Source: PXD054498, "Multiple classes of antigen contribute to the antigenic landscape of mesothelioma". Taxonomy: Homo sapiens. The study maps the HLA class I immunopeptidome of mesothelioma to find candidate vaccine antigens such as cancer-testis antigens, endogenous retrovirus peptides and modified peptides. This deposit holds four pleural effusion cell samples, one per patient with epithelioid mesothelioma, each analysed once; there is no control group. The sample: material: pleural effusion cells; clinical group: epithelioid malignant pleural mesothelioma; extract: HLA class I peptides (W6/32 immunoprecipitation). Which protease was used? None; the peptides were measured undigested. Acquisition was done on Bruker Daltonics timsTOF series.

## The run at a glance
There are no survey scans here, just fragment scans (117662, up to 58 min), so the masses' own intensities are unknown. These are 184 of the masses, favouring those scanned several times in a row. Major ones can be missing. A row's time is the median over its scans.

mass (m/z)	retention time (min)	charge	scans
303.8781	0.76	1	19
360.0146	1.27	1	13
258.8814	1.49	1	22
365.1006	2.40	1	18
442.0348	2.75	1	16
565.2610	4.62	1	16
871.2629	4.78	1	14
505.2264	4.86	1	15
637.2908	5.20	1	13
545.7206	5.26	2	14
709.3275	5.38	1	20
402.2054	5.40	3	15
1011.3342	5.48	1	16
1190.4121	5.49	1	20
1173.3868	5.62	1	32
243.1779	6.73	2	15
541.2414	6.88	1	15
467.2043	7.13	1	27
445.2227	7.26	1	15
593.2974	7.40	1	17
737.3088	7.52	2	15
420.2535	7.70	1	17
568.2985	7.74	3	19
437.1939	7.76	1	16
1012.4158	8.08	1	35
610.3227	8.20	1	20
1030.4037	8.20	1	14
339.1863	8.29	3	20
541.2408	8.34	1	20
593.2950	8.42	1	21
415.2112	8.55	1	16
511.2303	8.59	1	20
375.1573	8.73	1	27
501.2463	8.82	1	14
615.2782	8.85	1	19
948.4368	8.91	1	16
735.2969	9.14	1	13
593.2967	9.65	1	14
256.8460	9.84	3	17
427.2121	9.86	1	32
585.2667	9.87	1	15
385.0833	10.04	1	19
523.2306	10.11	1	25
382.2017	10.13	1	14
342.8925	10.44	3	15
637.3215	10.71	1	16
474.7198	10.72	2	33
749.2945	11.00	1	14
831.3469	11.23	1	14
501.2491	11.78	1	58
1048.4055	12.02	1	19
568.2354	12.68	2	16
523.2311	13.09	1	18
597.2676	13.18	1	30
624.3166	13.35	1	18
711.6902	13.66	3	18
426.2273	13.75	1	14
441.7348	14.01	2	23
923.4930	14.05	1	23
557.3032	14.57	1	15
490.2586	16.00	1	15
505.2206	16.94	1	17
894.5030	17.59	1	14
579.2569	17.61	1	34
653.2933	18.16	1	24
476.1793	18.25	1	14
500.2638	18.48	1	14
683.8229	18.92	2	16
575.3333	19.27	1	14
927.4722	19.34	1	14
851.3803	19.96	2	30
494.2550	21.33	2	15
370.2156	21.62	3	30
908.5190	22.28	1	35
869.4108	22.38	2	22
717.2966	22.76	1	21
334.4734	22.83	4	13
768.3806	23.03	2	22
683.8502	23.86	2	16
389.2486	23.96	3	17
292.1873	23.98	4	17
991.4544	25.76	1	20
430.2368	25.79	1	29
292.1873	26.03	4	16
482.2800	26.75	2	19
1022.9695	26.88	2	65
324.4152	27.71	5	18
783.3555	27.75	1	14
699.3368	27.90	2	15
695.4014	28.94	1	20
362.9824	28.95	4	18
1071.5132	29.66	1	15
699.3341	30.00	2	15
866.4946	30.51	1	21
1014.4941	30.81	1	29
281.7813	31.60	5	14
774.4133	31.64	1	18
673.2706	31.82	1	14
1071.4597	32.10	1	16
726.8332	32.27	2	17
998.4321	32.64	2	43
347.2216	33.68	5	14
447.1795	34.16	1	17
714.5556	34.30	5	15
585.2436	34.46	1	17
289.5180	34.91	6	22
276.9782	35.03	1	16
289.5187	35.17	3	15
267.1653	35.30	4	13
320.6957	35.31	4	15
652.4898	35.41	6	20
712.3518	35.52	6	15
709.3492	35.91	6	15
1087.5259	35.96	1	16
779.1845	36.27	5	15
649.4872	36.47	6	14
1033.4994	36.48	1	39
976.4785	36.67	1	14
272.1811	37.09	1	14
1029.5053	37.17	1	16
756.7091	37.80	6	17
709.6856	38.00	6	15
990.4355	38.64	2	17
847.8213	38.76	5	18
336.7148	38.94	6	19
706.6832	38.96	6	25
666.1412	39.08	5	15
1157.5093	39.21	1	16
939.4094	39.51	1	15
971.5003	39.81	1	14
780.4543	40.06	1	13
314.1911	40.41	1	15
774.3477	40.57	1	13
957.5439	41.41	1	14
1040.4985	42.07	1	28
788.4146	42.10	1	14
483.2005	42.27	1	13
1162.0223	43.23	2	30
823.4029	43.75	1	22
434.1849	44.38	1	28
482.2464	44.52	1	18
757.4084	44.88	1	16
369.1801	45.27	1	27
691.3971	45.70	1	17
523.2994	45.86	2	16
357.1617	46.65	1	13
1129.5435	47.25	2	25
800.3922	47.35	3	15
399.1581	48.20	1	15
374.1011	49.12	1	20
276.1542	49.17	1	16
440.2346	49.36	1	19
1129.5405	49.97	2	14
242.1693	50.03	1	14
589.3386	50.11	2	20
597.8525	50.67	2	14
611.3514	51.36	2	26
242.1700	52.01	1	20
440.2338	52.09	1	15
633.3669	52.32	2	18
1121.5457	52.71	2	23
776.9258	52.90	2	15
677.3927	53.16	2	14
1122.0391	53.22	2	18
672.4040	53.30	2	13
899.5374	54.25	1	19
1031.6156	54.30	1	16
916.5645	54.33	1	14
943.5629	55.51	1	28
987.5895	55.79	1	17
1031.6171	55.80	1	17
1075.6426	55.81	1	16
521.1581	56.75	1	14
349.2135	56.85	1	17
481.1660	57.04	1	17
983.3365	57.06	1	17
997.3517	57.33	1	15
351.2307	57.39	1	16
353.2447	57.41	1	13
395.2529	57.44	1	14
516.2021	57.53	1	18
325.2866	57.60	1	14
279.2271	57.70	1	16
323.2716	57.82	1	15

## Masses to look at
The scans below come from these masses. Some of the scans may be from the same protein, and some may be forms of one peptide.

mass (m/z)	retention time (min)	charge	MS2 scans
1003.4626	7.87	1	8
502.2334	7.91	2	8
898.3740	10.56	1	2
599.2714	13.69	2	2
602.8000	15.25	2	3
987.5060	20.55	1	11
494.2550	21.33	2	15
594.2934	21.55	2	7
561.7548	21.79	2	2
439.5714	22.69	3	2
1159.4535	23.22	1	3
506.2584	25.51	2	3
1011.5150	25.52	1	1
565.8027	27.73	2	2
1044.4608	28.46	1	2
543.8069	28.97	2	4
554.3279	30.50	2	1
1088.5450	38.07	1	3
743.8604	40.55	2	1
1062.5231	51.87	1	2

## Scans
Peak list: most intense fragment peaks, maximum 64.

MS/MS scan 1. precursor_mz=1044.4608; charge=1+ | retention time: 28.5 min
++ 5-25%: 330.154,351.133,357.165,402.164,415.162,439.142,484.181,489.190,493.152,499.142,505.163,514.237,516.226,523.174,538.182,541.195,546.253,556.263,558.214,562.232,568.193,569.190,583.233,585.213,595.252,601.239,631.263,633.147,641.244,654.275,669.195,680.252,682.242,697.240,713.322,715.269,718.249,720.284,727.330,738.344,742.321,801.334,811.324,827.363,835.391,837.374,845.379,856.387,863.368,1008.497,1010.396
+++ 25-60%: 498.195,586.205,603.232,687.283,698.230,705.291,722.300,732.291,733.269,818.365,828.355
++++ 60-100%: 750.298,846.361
Likeliest peptide: STENGNFLY
Estimated probability: 0.99
Labelled peaks: 402.164 -> int. TENG, 489.190 -> b(5), 556.263 -> y(4), 585.213 -> b(6)-H2O, 586.205 -> b(6)-NH3, 603.232 -> b(6), 722.300 -> a(7), 727.330 -> y(6), 732.291 -> b(7)-H2O, 733.269 -> b(7)-NH3, 750.298 -> b(7), 835.391 -> a(8), 845.379 -> b(8)-H2O, 846.361 -> b(8)-NH3, 856.387 -> y(7), 863.368 -> b(8)

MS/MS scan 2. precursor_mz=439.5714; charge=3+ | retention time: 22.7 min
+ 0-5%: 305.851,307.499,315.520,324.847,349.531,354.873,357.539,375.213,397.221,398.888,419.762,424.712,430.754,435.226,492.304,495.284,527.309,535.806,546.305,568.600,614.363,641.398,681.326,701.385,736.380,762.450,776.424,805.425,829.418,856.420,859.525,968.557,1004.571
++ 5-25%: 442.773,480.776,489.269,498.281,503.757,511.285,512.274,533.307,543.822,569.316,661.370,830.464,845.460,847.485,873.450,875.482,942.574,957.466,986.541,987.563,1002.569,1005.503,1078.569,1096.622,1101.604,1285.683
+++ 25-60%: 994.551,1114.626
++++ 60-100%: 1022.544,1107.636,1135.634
Likeliest peptide: no reliable match

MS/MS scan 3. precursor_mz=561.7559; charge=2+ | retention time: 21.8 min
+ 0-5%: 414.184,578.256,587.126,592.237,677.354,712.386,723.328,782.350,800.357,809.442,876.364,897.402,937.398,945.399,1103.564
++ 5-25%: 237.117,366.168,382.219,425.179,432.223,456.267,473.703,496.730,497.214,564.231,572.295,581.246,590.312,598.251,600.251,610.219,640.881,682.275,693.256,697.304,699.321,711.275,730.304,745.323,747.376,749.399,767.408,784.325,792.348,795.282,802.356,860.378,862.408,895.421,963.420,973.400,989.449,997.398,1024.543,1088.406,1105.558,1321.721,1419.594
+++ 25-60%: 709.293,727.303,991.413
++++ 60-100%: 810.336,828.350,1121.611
Likeliest peptide: VEHMTETYL
Estimated probability: 0.99
Labelled peaks: 497.214 -> b(4), 709.293 -> b(6)-H2O, 727.303 -> b(6), 800.357 -> a(7), 810.336 -> b(7)-H2O, 828.350 -> b(7), 963.420 -> a(8), 973.400 -> b(8)-H2O, 991.413 -> b(8)

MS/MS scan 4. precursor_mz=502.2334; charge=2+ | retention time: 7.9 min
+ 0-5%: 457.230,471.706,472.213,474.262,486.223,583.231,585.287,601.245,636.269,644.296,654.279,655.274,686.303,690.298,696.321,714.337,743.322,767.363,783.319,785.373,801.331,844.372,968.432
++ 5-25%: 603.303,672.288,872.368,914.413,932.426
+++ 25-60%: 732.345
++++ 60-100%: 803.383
Likeliest peptide: AEAEERGEL
Estimated probability: 0.99
Labelled peaks: 457.230 -> y(4)-NH3, 472.213 -> int. EERG, 474.262 -> y(4), 486.223 -> int. AEER, 585.287 -> y(5)-H2O, 603.303 -> y(5), 686.303 -> b(6), 714.337 -> y(6)-H2O, 732.345 -> y(6), 743.322 -> b(7), 785.373 -> y(7)-H2O, 803.383 -> y(7), 844.372 -> a(8), 872.368 -> b(8), 914.413 -> y(8)-H2O, 932.426 -> y(8)

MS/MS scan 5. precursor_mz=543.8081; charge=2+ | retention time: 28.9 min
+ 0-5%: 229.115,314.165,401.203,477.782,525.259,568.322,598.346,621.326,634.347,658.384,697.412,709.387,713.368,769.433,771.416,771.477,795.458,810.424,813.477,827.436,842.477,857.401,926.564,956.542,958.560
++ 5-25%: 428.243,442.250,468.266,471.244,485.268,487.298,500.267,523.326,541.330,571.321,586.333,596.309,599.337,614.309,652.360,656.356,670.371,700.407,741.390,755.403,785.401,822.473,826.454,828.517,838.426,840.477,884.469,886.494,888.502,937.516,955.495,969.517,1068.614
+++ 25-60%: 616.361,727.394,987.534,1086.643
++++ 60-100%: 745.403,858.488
Likeliest peptide: VELEAKVDAL
Estimated probability: 0.90
Labelled peaks: 229.115 -> b(2), 314.165 -> int. LEA, 428.243 -> int. EAKV, 471.244 -> b(4), 485.268 -> y(9)-H2O++, 598.346 -> y(6)-H2O, 599.337 -> y(6)-NH3, 616.361 -> y(6), 652.360 -> b(6)-H2O, 670.371 -> b(6), 727.394 -> y(7)-H2O, 745.403 -> y(7), 769.433 -> b(7), 840.477 -> y(8)-H2O, 858.488 -> y(8), 884.469 -> b(8), 937.516 -> b(9)-H2O, 955.495 -> b(9), 969.517 -> y(9)-H2O, 987.534 -> y(9)

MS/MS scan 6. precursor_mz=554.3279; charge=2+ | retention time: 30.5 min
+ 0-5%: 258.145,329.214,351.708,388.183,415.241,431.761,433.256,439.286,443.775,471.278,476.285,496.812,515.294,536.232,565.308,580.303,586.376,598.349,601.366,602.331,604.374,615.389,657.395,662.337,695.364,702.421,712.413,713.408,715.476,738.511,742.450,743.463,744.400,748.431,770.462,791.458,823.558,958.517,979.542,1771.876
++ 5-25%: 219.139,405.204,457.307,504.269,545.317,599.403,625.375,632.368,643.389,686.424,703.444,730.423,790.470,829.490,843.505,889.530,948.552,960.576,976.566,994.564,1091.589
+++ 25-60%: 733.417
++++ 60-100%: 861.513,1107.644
Likeliest peptide: FVKTKVWSL
Estimated probability: 0.99
Labelled peaks: 219.139 -> y(2), 329.214 -> int. VKT, 405.204 -> y(3), 457.307 -> int. VKTK, 476.285 -> b(4), 504.269 -> y(4), 515.294 -> int. TKVW, 545.317 -> parent-H2O++, 586.376 -> b(5)-H2O, 604.374 -> b(5), 632.368 -> y(5), 686.424 -> b(6)-NH3, 703.444 -> b(6), 733.417 -> y(6), 843.505 -> y(7)-H2O, 861.513 -> y(7), 889.530 -> b(7), 948.552 -> a(8), 958.517 -> b(8)-H2O, 960.576 -> y(8), 976.566 -> b(8), 1107.644 -> parent

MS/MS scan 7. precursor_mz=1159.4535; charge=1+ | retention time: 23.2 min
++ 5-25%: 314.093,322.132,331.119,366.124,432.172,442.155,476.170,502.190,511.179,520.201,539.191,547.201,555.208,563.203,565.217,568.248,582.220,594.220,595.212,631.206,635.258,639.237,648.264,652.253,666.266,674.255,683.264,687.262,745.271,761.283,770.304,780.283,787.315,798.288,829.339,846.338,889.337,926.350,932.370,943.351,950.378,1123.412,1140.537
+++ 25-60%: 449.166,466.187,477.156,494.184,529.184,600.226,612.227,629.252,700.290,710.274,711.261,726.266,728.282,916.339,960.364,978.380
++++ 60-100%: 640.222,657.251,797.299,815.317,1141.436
Likeliest peptide: QSDYYASYY
Estimated probability: 0.99
Labelled peaks: 322.132 -> int. YAS, 331.119 -> b(3), 366.124 -> int. SDY, 432.172 -> y(3), 442.155 -> int. DYY, 466.187 -> a(4), 476.170 -> b(4)-H2O, 477.156 -> b(4)-NH3, 494.184 -> b(4), 529.184 -> int. SDYY, 629.252 -> a(5), 639.237 -> b(5)-H2O, 640.222 -> b(5)-NH3, 648.264 -> y(5)-H2O, 657.251 -> b(5), 666.266 -> y(5), 700.290 -> a(6), 710.274 -> b(6)-H2O, 711.261 -> b(6)-NH3, 728.282 -> b(6), 787.315 -> a(7), 797.299 -> b(7)-H2O, 798.288 -> b(7)-NH3, 815.317 -> b(7), 829.339 -> y(6), 926.350 -> y(7)-H2O, 950.378 -> a(8), 960.364 -> b(8)-H2O, 978.380 -> b(8), 1141.436 -> parent-H2O

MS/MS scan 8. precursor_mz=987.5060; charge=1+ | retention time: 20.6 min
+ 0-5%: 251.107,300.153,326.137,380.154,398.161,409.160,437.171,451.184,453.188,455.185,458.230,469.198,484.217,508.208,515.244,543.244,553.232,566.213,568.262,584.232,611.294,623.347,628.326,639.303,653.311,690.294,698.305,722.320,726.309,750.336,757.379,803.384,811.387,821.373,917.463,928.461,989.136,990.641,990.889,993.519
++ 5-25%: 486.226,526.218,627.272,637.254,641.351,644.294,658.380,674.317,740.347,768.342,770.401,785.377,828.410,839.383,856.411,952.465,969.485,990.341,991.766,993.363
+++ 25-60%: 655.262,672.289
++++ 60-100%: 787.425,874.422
Likeliest peptide: AEERGELAL
Estimated probability: 0.99
Labelled peaks: 300.153 -> int. GEL, 458.230 -> a(4), 469.198 -> b(4)-NH3, 486.226 -> b(4), 526.218 -> b(5)-NH3, 543.244 -> b(5), 641.351 -> y(6)-NH3, 644.294 -> a(6), 655.262 -> b(6)-NH3, 658.380 -> y(6), 672.289 -> b(6), 757.379 -> a(7), 768.342 -> b(7)-NH3, 770.401 -> y(7)-NH3, 785.377 -> b(7), 787.425 -> y(7), 828.410 -> a(8), 839.383 -> b(8)-NH3, 856.411 -> b(8), 969.485 -> parent-H2O

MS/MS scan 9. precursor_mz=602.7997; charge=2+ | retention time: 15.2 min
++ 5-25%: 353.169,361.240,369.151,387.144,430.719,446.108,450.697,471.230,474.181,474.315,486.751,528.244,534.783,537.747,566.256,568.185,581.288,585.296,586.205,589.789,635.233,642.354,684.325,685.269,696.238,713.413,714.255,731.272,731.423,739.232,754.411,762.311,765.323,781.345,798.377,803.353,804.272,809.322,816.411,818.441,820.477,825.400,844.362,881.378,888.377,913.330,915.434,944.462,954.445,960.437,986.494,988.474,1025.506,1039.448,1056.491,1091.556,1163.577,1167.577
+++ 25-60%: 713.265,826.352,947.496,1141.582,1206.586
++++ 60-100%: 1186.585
Likeliest peptide: QEESEQIKTL
Estimated probability: 0.99
Labelled peaks: 361.240 -> y(3), 369.151 -> b(3)-H2O, 387.144 -> b(3), 474.181 -> b(4), 474.315 -> y(4), 528.244 -> b(9)-H2O++, 586.205 -> b(5)-NH3, 713.265 -> b(6)-H2O, 713.413 -> y(6)-H2O, 714.255 -> b(6)-NH3, 731.272 -> b(6), 731.423 -> y(6), 818.441 -> y(7), 826.352 -> b(7)-H2O, 844.362 -> b(7), 947.496 -> y(8), 954.445 -> b(8)-H2O, 1056.491 -> b(9)-NH3

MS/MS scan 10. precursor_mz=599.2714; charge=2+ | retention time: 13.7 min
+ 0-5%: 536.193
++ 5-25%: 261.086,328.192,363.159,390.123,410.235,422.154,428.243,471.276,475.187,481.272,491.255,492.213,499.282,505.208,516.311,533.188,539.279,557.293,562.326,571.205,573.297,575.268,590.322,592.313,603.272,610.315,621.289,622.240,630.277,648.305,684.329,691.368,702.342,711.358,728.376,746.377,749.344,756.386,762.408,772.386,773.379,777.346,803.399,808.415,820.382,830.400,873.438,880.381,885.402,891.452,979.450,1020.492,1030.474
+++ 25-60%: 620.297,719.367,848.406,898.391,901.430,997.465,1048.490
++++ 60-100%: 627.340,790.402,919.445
Likeliest peptide: AEVKAQYEEM
Estimated probability: 0.99
Labelled peaks: 261.086 -> y(2)-H2O, 328.192 -> int. KAQ, 363.159 -> int. AQY, 390.123 -> y(3)-H2O, 410.235 -> b(4)-H2O, 422.154 -> int. YEE, 428.243 -> b(4), 481.272 -> b(5)-H2O, 491.255 -> int. KAQY, 492.213 -> int. AQYE, 499.282 -> b(5), 571.205 -> y(4), 610.315 -> b(6)-NH3, 627.340 -> b(6), 762.408 -> a(7), 772.386 -> b(7)-H2O, 773.379 -> b(7)-NH3, 790.402 -> b(7), 880.381 -> y(7)-H2O, 891.452 -> a(8), 898.391 -> y(7), 901.430 -> b(8)-H2O, 919.445 -> b(8), 979.450 -> y(8)-H2O, 997.465 -> y(8), 1020.492 -> a(9), 1030.474 -> b(9)-H2O, 1048.490 -> b(9)

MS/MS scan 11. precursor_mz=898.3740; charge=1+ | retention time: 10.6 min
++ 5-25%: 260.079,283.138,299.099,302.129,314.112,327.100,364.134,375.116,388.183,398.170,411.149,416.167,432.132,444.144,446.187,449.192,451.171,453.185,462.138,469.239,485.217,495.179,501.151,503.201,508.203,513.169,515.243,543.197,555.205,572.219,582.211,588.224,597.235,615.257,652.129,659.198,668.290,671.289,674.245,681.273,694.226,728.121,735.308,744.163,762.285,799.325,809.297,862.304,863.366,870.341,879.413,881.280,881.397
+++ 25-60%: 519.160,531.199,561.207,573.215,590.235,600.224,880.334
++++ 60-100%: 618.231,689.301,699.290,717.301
Likeliest peptide: VSDSGDGVY
Estimated probability: 0.99
Labelled peaks: 302.129 -> b(3), 375.116 -> int. DSGD, 446.187 -> b(5), 453.185 -> y(4), 543.197 -> b(6)-H2O, 561.207 -> b(6), 590.235 -> a(7), 597.235 -> y(6), 600.224 -> b(7)-H2O, 618.231 -> b(7), 689.301 -> a(8), 699.290 -> b(8)-H2O, 717.301 -> b(8), 799.325 -> y(8), 880.334 -> parent-H2O

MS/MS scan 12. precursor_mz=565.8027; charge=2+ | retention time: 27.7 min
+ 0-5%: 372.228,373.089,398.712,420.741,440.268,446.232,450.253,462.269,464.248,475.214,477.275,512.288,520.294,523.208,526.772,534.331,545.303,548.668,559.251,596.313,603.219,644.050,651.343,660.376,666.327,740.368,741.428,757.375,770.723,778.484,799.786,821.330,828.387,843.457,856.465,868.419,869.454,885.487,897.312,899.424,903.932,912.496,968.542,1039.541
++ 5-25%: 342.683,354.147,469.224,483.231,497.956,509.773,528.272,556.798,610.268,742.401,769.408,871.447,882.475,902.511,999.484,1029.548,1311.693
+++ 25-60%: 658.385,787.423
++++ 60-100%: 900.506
Likeliest peptide: TELELREQL
Estimated probability: 0.99
Labelled peaks: 528.272 -> y(4)-NH3, 545.303 -> y(4), 556.798 -> parent-H2O++, 658.385 -> y(5), 742.401 -> b(6), 769.408 -> y(6)-H2O, 787.423 -> y(6), 843.457 -> a(7), 871.447 -> b(7), 900.506 -> y(7), 999.484 -> b(8), 1029.548 -> y(8)

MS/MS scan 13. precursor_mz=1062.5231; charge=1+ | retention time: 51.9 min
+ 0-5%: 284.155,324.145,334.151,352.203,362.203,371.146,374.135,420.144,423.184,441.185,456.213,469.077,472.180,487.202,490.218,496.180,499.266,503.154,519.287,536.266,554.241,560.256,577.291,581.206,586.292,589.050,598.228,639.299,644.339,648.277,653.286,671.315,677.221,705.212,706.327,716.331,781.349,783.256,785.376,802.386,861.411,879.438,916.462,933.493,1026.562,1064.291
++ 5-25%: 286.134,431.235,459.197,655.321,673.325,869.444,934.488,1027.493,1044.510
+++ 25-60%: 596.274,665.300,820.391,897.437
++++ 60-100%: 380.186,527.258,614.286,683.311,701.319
Likeliest peptide: [Acetyl]-SIHFSSPVF
Estimated probability: 0.99
Labelled peaks: 284.155 -> int. SPV, 362.203 -> y(3), 380.186 -> b(3), 459.197 -> int. HFSS, 499.266 -> a(4), 527.258 -> b(4), 536.266 -> y(5), 586.292 -> a(5), 596.274 -> b(5)-H2O, 614.286 -> b(5), 673.325 -> a(6), 683.311 -> b(6)-H2O, 701.319 -> b(6), 802.386 -> y(7)-H2O, 820.391 -> y(7), 869.444 -> a(8), 897.437 -> b(8), 1044.510 -> parent-H2O

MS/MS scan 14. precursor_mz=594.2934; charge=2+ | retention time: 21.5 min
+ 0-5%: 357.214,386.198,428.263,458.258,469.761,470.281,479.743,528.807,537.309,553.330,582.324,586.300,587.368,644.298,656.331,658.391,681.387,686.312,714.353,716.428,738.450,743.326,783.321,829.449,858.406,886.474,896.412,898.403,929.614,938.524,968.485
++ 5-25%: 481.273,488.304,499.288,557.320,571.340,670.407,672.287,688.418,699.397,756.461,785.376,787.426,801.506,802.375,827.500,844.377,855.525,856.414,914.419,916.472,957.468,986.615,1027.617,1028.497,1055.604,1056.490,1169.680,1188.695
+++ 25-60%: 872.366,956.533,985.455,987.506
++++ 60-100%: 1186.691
Compared with scan 4, this peptide measures about 184.12 Da heavier. Recurring here: that scan's b(6), b(7) and b(8). Moved by the same mass: scan 4's y(4) to 658.391 (y(6) here), y(5) to 787.426 (y(7) here), y(6) to 916.472 (y(8) here), y(7) to 987.506 (y(9) here).
Likeliest peptide: AEAEERGELAL
Estimated probability: 0.99
Labelled peaks: 658.391 -> y(6), 686.312 -> b(6), 743.326 -> b(7), 787.426 -> y(7), 844.377 -> a(8), 872.366 -> b(8), 916.472 -> y(8), 957.468 -> a(9), 985.455 -> b(9), 987.506 -> y(9), 1028.497 -> a(10), 1056.490 -> b(10)

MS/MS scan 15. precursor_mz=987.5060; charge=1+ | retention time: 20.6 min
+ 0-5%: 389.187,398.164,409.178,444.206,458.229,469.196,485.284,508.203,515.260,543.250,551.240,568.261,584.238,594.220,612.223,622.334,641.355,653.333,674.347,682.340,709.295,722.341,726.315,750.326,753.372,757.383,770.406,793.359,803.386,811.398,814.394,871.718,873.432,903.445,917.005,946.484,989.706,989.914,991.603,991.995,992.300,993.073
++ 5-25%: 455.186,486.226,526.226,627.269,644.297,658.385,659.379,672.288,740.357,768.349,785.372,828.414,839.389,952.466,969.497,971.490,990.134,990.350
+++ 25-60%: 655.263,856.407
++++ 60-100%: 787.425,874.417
Same precursor as scan 8 and at about the same time. The peaks in common include that scan's b(4), b(5), b(6), b(7), b(8), y(6) and y(7).
Likeliest peptide: AEERGELAL
Estimated probability: 0.99
Labelled peaks: 458.229 -> a(4), 469.196 -> b(4)-NH3, 486.226 -> b(4), 515.260 -> a(5), 526.226 -> b(5)-NH3, 543.250 -> b(5), 641.355 -> y(6)-NH3, 644.297 -> a(6), 655.263 -> b(6)-NH3, 658.385 -> y(6), 659.379 -> y(6) 13C, 672.288 -> b(6), 757.383 -> a(7), 768.349 -> b(7)-NH3, 785.372 -> b(7), 787.425 -> y(7), 828.414 -> a(8), 839.389 -> b(8)-NH3, 856.407 -> b(8), 969.497 -> parent-H2O

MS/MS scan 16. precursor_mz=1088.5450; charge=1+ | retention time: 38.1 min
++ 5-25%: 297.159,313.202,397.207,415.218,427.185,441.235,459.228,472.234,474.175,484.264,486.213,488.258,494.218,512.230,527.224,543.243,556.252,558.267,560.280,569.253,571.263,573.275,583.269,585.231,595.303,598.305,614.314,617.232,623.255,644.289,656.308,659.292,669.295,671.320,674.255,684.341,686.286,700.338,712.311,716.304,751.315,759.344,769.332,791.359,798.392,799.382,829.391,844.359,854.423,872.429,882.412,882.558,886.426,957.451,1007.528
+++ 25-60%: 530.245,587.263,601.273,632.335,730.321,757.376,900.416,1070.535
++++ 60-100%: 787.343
Likeliest peptide: AEITDAEGLGL
Estimated probability: 0.99
Labelled peaks: 415.218 -> b(4), 488.258 -> y(5), 512.230 -> b(5)-H2O, 530.245 -> b(5), 583.269 -> b(6)-H2O, 601.273 -> b(6), 656.308 -> y(7)-H2O, 712.311 -> b(7)-H2O, 730.321 -> b(7), 757.376 -> y(8)-H2O, 759.344 -> a(8), 769.332 -> b(8)-H2O, 787.343 -> b(8), 872.429 -> a(9), 882.412 -> b(9)-H2O, 900.416 -> b(9), 957.451 -> b(10), 1070.535 -> parent-H2O

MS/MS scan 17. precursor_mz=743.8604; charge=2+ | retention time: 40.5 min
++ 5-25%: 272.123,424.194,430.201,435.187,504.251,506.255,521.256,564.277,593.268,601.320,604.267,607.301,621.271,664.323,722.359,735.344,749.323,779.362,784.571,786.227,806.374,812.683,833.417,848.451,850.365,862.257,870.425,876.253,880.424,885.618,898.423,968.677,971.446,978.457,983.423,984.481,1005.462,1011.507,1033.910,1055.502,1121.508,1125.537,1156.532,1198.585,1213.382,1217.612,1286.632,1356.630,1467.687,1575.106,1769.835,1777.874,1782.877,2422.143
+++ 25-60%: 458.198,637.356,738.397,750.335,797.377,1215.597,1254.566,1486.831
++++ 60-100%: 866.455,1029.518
Likeliest peptide: AEAWYQTKFETL
Estimated probability: 0.99
Labelled peaks: 272.123 -> b(3), 430.201 -> a(4), 458.198 -> b(4), 506.255 -> y(8)-H2O++, 593.268 -> a(5), 621.271 -> b(5), 637.356 -> y(5), 735.344 -> parent-NH3++, 738.397 -> y(6), 749.323 -> b(6), 848.451 -> y(7)-H2O, 850.365 -> b(7), 866.455 -> y(7), 978.457 -> b(8), 1011.507 -> y(8)-H2O, 1029.518 -> y(8), 1125.537 -> b(9), 1198.585 -> y(9)-NH3, 1215.597 -> y(9), 1254.566 -> b(10), 1286.632 -> y(10)

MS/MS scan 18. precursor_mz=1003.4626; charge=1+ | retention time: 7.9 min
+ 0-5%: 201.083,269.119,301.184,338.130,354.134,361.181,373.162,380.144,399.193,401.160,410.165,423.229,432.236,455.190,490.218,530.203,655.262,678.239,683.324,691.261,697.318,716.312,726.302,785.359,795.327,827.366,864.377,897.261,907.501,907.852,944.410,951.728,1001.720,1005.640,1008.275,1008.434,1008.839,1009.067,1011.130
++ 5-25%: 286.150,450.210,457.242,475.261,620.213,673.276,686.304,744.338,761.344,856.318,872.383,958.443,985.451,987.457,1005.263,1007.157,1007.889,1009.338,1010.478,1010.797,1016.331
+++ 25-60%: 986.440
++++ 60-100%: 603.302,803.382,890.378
Same neutral mass as scan 4, in a different charge state and at about the same time. The peaks in common include that scan's b(6), y(5) and y(7).
Likeliest peptide: AEAEERGEL
Estimated probability: 0.99
Labelled peaks: 201.083 -> b(2), 286.150 -> int. ER, 373.162 -> a(4), 401.160 -> b(4), 457.242 -> y(4)-NH3, 530.203 -> b(5), 603.302 -> y(5), 686.304 -> b(6), 726.302 -> b(7)-NH3, 785.359 -> y(7)-H2O, 803.382 -> y(7), 985.451 -> parent-H2O, 986.440 -> parent-NH3, 987.457 -> parent-NH3 13C

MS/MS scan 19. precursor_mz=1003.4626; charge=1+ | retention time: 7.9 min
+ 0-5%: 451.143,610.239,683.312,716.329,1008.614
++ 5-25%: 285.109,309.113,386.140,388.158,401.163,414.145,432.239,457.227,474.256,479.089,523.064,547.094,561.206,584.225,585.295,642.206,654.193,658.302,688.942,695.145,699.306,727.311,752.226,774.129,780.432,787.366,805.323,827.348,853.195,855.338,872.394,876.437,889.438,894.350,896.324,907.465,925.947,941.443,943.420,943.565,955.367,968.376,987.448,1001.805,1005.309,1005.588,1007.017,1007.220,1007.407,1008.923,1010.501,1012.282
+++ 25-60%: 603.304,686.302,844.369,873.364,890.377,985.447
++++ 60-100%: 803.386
The same precursor as scan 18 and at about the same time. Recurring here: that scan's b(4), b(6), y(5) and y(7).
Likeliest peptide: AEAEERGEL
Estimated probability: 0.99
Labelled peaks: 401.163 -> b(4), 457.227 -> y(4)-NH3, 474.256 -> y(4), 585.295 -> y(5)-H2O, 603.304 -> y(5), 658.302 -> a(6), 686.302 -> b(6), 803.386 -> y(7), 855.338 -> b(8)-NH3, 985.447 -> parent-H2O

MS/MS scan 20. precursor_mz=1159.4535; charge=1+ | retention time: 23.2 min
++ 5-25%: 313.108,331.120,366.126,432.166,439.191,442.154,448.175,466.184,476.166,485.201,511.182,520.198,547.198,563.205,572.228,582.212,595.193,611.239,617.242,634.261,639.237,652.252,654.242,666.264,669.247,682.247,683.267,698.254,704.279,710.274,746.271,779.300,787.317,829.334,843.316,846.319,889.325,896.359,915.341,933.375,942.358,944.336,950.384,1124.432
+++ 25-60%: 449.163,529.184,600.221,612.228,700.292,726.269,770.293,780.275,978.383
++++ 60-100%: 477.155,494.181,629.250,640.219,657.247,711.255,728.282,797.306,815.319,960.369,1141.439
Same precursor as scan 7 and at about the same time. Shared peaks include that scan's b(4), b(5), b(6), b(7), b(8), y(3), y(5) and y(6).
Likeliest peptide: QSDYYASYY
Estimated probability: 0.99
Labelled peaks: 331.120 -> b(3), 366.126 -> int. SDY, 432.166 -> y(3), 442.154 -> int. DYY, 466.184 -> a(4), 476.166 -> b(4)-H2O, 477.155 -> b(4)-NH3, 485.201 -> y(4)-H2O, 494.181 -> b(4), 529.184 -> int. SDYY, 629.250 -> a(5), 639.237 -> b(5)-H2O, 640.219 -> b(5)-NH3, 657.247 -> b(5), 666.264 -> y(5), 700.292 -> a(6), 710.274 -> b(6)-H2O, 711.255 -> b(6)-NH3, 728.282 -> b(6), 787.317 -> a(7), 797.306 -> b(7)-H2O, 815.319 -> b(7), 829.334 -> y(6), 944.336 -> y(7), 950.384 -> a(8), 960.369 -> b(8)-H2O, 978.383 -> b(8), 1141.439 -> parent-H2O

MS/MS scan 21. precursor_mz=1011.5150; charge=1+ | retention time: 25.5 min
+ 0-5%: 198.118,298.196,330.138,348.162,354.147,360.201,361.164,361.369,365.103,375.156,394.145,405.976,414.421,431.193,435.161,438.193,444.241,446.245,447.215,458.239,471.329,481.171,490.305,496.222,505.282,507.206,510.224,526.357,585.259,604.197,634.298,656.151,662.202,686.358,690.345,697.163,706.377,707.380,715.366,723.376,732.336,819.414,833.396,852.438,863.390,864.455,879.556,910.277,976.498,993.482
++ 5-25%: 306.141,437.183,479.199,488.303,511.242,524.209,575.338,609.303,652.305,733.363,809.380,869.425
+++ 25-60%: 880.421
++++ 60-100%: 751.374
Likeliest peptide: AAYMSKVEL
Estimated probability: 0.99
Labelled peaks: 306.141 -> b(3), 360.201 -> y(3), 437.183 -> b(4), 438.193 -> b(4) 13C, 444.241 -> int. SKVE, 446.245 -> int. MSKV, 488.303 -> y(4), 496.222 -> a(5), 524.209 -> b(5), 575.338 -> y(5), 634.298 -> b(6)-H2O, 652.305 -> b(6), 706.377 -> y(6), 723.376 -> a(7), 733.363 -> b(7)-H2O, 751.374 -> b(7), 863.390 -> b(8)-NH3, 869.425 -> y(7), 880.421 -> b(8), 993.482 -> parent-H2O

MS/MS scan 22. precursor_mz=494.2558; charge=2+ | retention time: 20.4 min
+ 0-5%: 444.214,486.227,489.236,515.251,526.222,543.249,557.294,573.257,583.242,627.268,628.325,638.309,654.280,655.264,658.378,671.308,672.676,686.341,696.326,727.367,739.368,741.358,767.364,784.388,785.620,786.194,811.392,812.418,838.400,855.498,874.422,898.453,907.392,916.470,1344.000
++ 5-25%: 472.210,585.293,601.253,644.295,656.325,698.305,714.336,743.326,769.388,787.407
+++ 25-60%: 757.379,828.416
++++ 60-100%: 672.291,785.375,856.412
The same neutral mass as scan 8, in a different charge state and at about the same time. Shared peaks include that scan's b(4), b(5), b(6), b(7), b(8) and y(6).
Likeliest peptide: AEERGELAL
Estimated probability: 0.99
Labelled peaks: 472.210 -> int. EERG, 486.227 -> b(4), 515.251 -> a(5), 526.222 -> b(5)-NH3, 543.249 -> b(5), 644.295 -> a(6), 654.280 -> b(6)-H2O, 655.264 -> b(6)-NH3, 658.378 -> y(6), 672.291 -> b(6), 757.379 -> a(7), 767.364 -> b(7)-H2O, 785.375 -> b(7), 828.416 -> a(8), 838.400 -> b(8)-H2O, 856.412 -> b(8), 898.453 -> y(8)-H2O, 916.470 -> y(8)

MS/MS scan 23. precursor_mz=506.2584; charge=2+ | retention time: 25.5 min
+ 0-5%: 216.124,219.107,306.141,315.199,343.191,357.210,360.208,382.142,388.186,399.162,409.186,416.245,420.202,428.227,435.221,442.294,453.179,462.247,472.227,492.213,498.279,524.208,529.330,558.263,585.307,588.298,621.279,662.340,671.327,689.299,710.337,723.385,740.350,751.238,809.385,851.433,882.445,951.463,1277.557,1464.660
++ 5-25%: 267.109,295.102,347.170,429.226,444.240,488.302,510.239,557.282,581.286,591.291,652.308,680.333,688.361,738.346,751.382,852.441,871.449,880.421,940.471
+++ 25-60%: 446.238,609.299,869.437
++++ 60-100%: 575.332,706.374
Same neutral mass as scan 21, in a different charge state and at about the same time. The peaks in common include that scan's b(6), b(7), b(8), y(3), y(4), y(5), y(6) and y(7).
Likeliest peptide: AAYMSKVEL
Estimated probability: 0.99
Labelled peaks: 306.141 -> b(3), 315.199 -> int. SKV, 347.170 -> int. MSK, 357.210 -> int. KVE, 360.208 -> y(3), 382.142 -> int. YMS, 435.221 -> y(7)++, 444.240 -> int. SKVE, 446.238 -> int. MSKV, 453.179 -> int. AYMS, 488.302 -> y(4), 510.239 -> int. YMSK, 524.208 -> b(5), 575.332 -> y(5), 652.308 -> b(6), 688.361 -> y(6)-H2O, 706.374 -> y(6), 723.385 -> a(7), 751.382 -> b(7), 851.433 -> y(7)-H2O, 869.437 -> y(7), 880.421 -> b(8), 940.471 -> y(8)

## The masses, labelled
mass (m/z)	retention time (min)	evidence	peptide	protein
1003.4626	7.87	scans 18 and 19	AEAEERGEL	KRT7 (or a close relative)
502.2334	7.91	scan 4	AEAEERGEL	KRT7 (or a close relative)
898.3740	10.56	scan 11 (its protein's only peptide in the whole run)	VSDSGDGVY	FBXO34 (rests on one peptide)
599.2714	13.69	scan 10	AEVKAQYEEM	KRT7 (or a close relative)
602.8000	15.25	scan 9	QEESEQIKTL	KRT7 (or a close relative)
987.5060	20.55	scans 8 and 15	AEERGELAL	KRT7 (or a close relative)
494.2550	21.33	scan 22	AEERGELAL	KRT7 (or a close relative)
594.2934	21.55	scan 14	AEAEERGELAL	KRT7 (or a close relative)
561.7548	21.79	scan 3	VEHMTETYL	SNAPC2
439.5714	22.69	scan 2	unassigned	-
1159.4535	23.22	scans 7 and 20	QSDYYASYY	SEC16A
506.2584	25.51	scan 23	AAYMSKVEL	KRT7 (or a close relative)
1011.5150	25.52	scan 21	AAYMSKVEL	KRT7 (or a close relative)
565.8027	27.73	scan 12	TELELREQL	DCTN1
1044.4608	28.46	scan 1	STENGNFLY	HPS1
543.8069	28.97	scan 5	VELEAKVDAL	KRT7 (or a close relative)
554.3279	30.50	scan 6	FVKTKVWSL	HPS1
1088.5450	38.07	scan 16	AEITDAEGLGL	DCTN1
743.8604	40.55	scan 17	AEAWYQTKFETL	KRT7 (or a close relative)
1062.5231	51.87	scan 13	[Acetyl]-SIHFSSPVF	KRT7 (or a close relative)

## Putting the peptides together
- Scans 1 and 6: 2 peptides of BLOC-3 complex member HPS1 (HPS1, Q92902). These scans cover residues 73-81 and 577-585 of its 700 residues.
- Scans 4, 5, 8, 9, 10, 13, 14, 15, 17, 18, 19, 21, 22 and 23: 9 peptides of Keratin, type II cytoskeletal 7 (KRT7, P08729). These scans cover residues 2-10, 89-98, 203-218, 262-271, 279-290 and 337-347 of its 469 residues. 1 of the peptides could also come from a close relative.
- Scans 12 and 16: 2 peptides of Dynactin subunit 1 (DCTN1, Q14203). These scans cover residues 481-489 and 933-943 of its 1278 residues.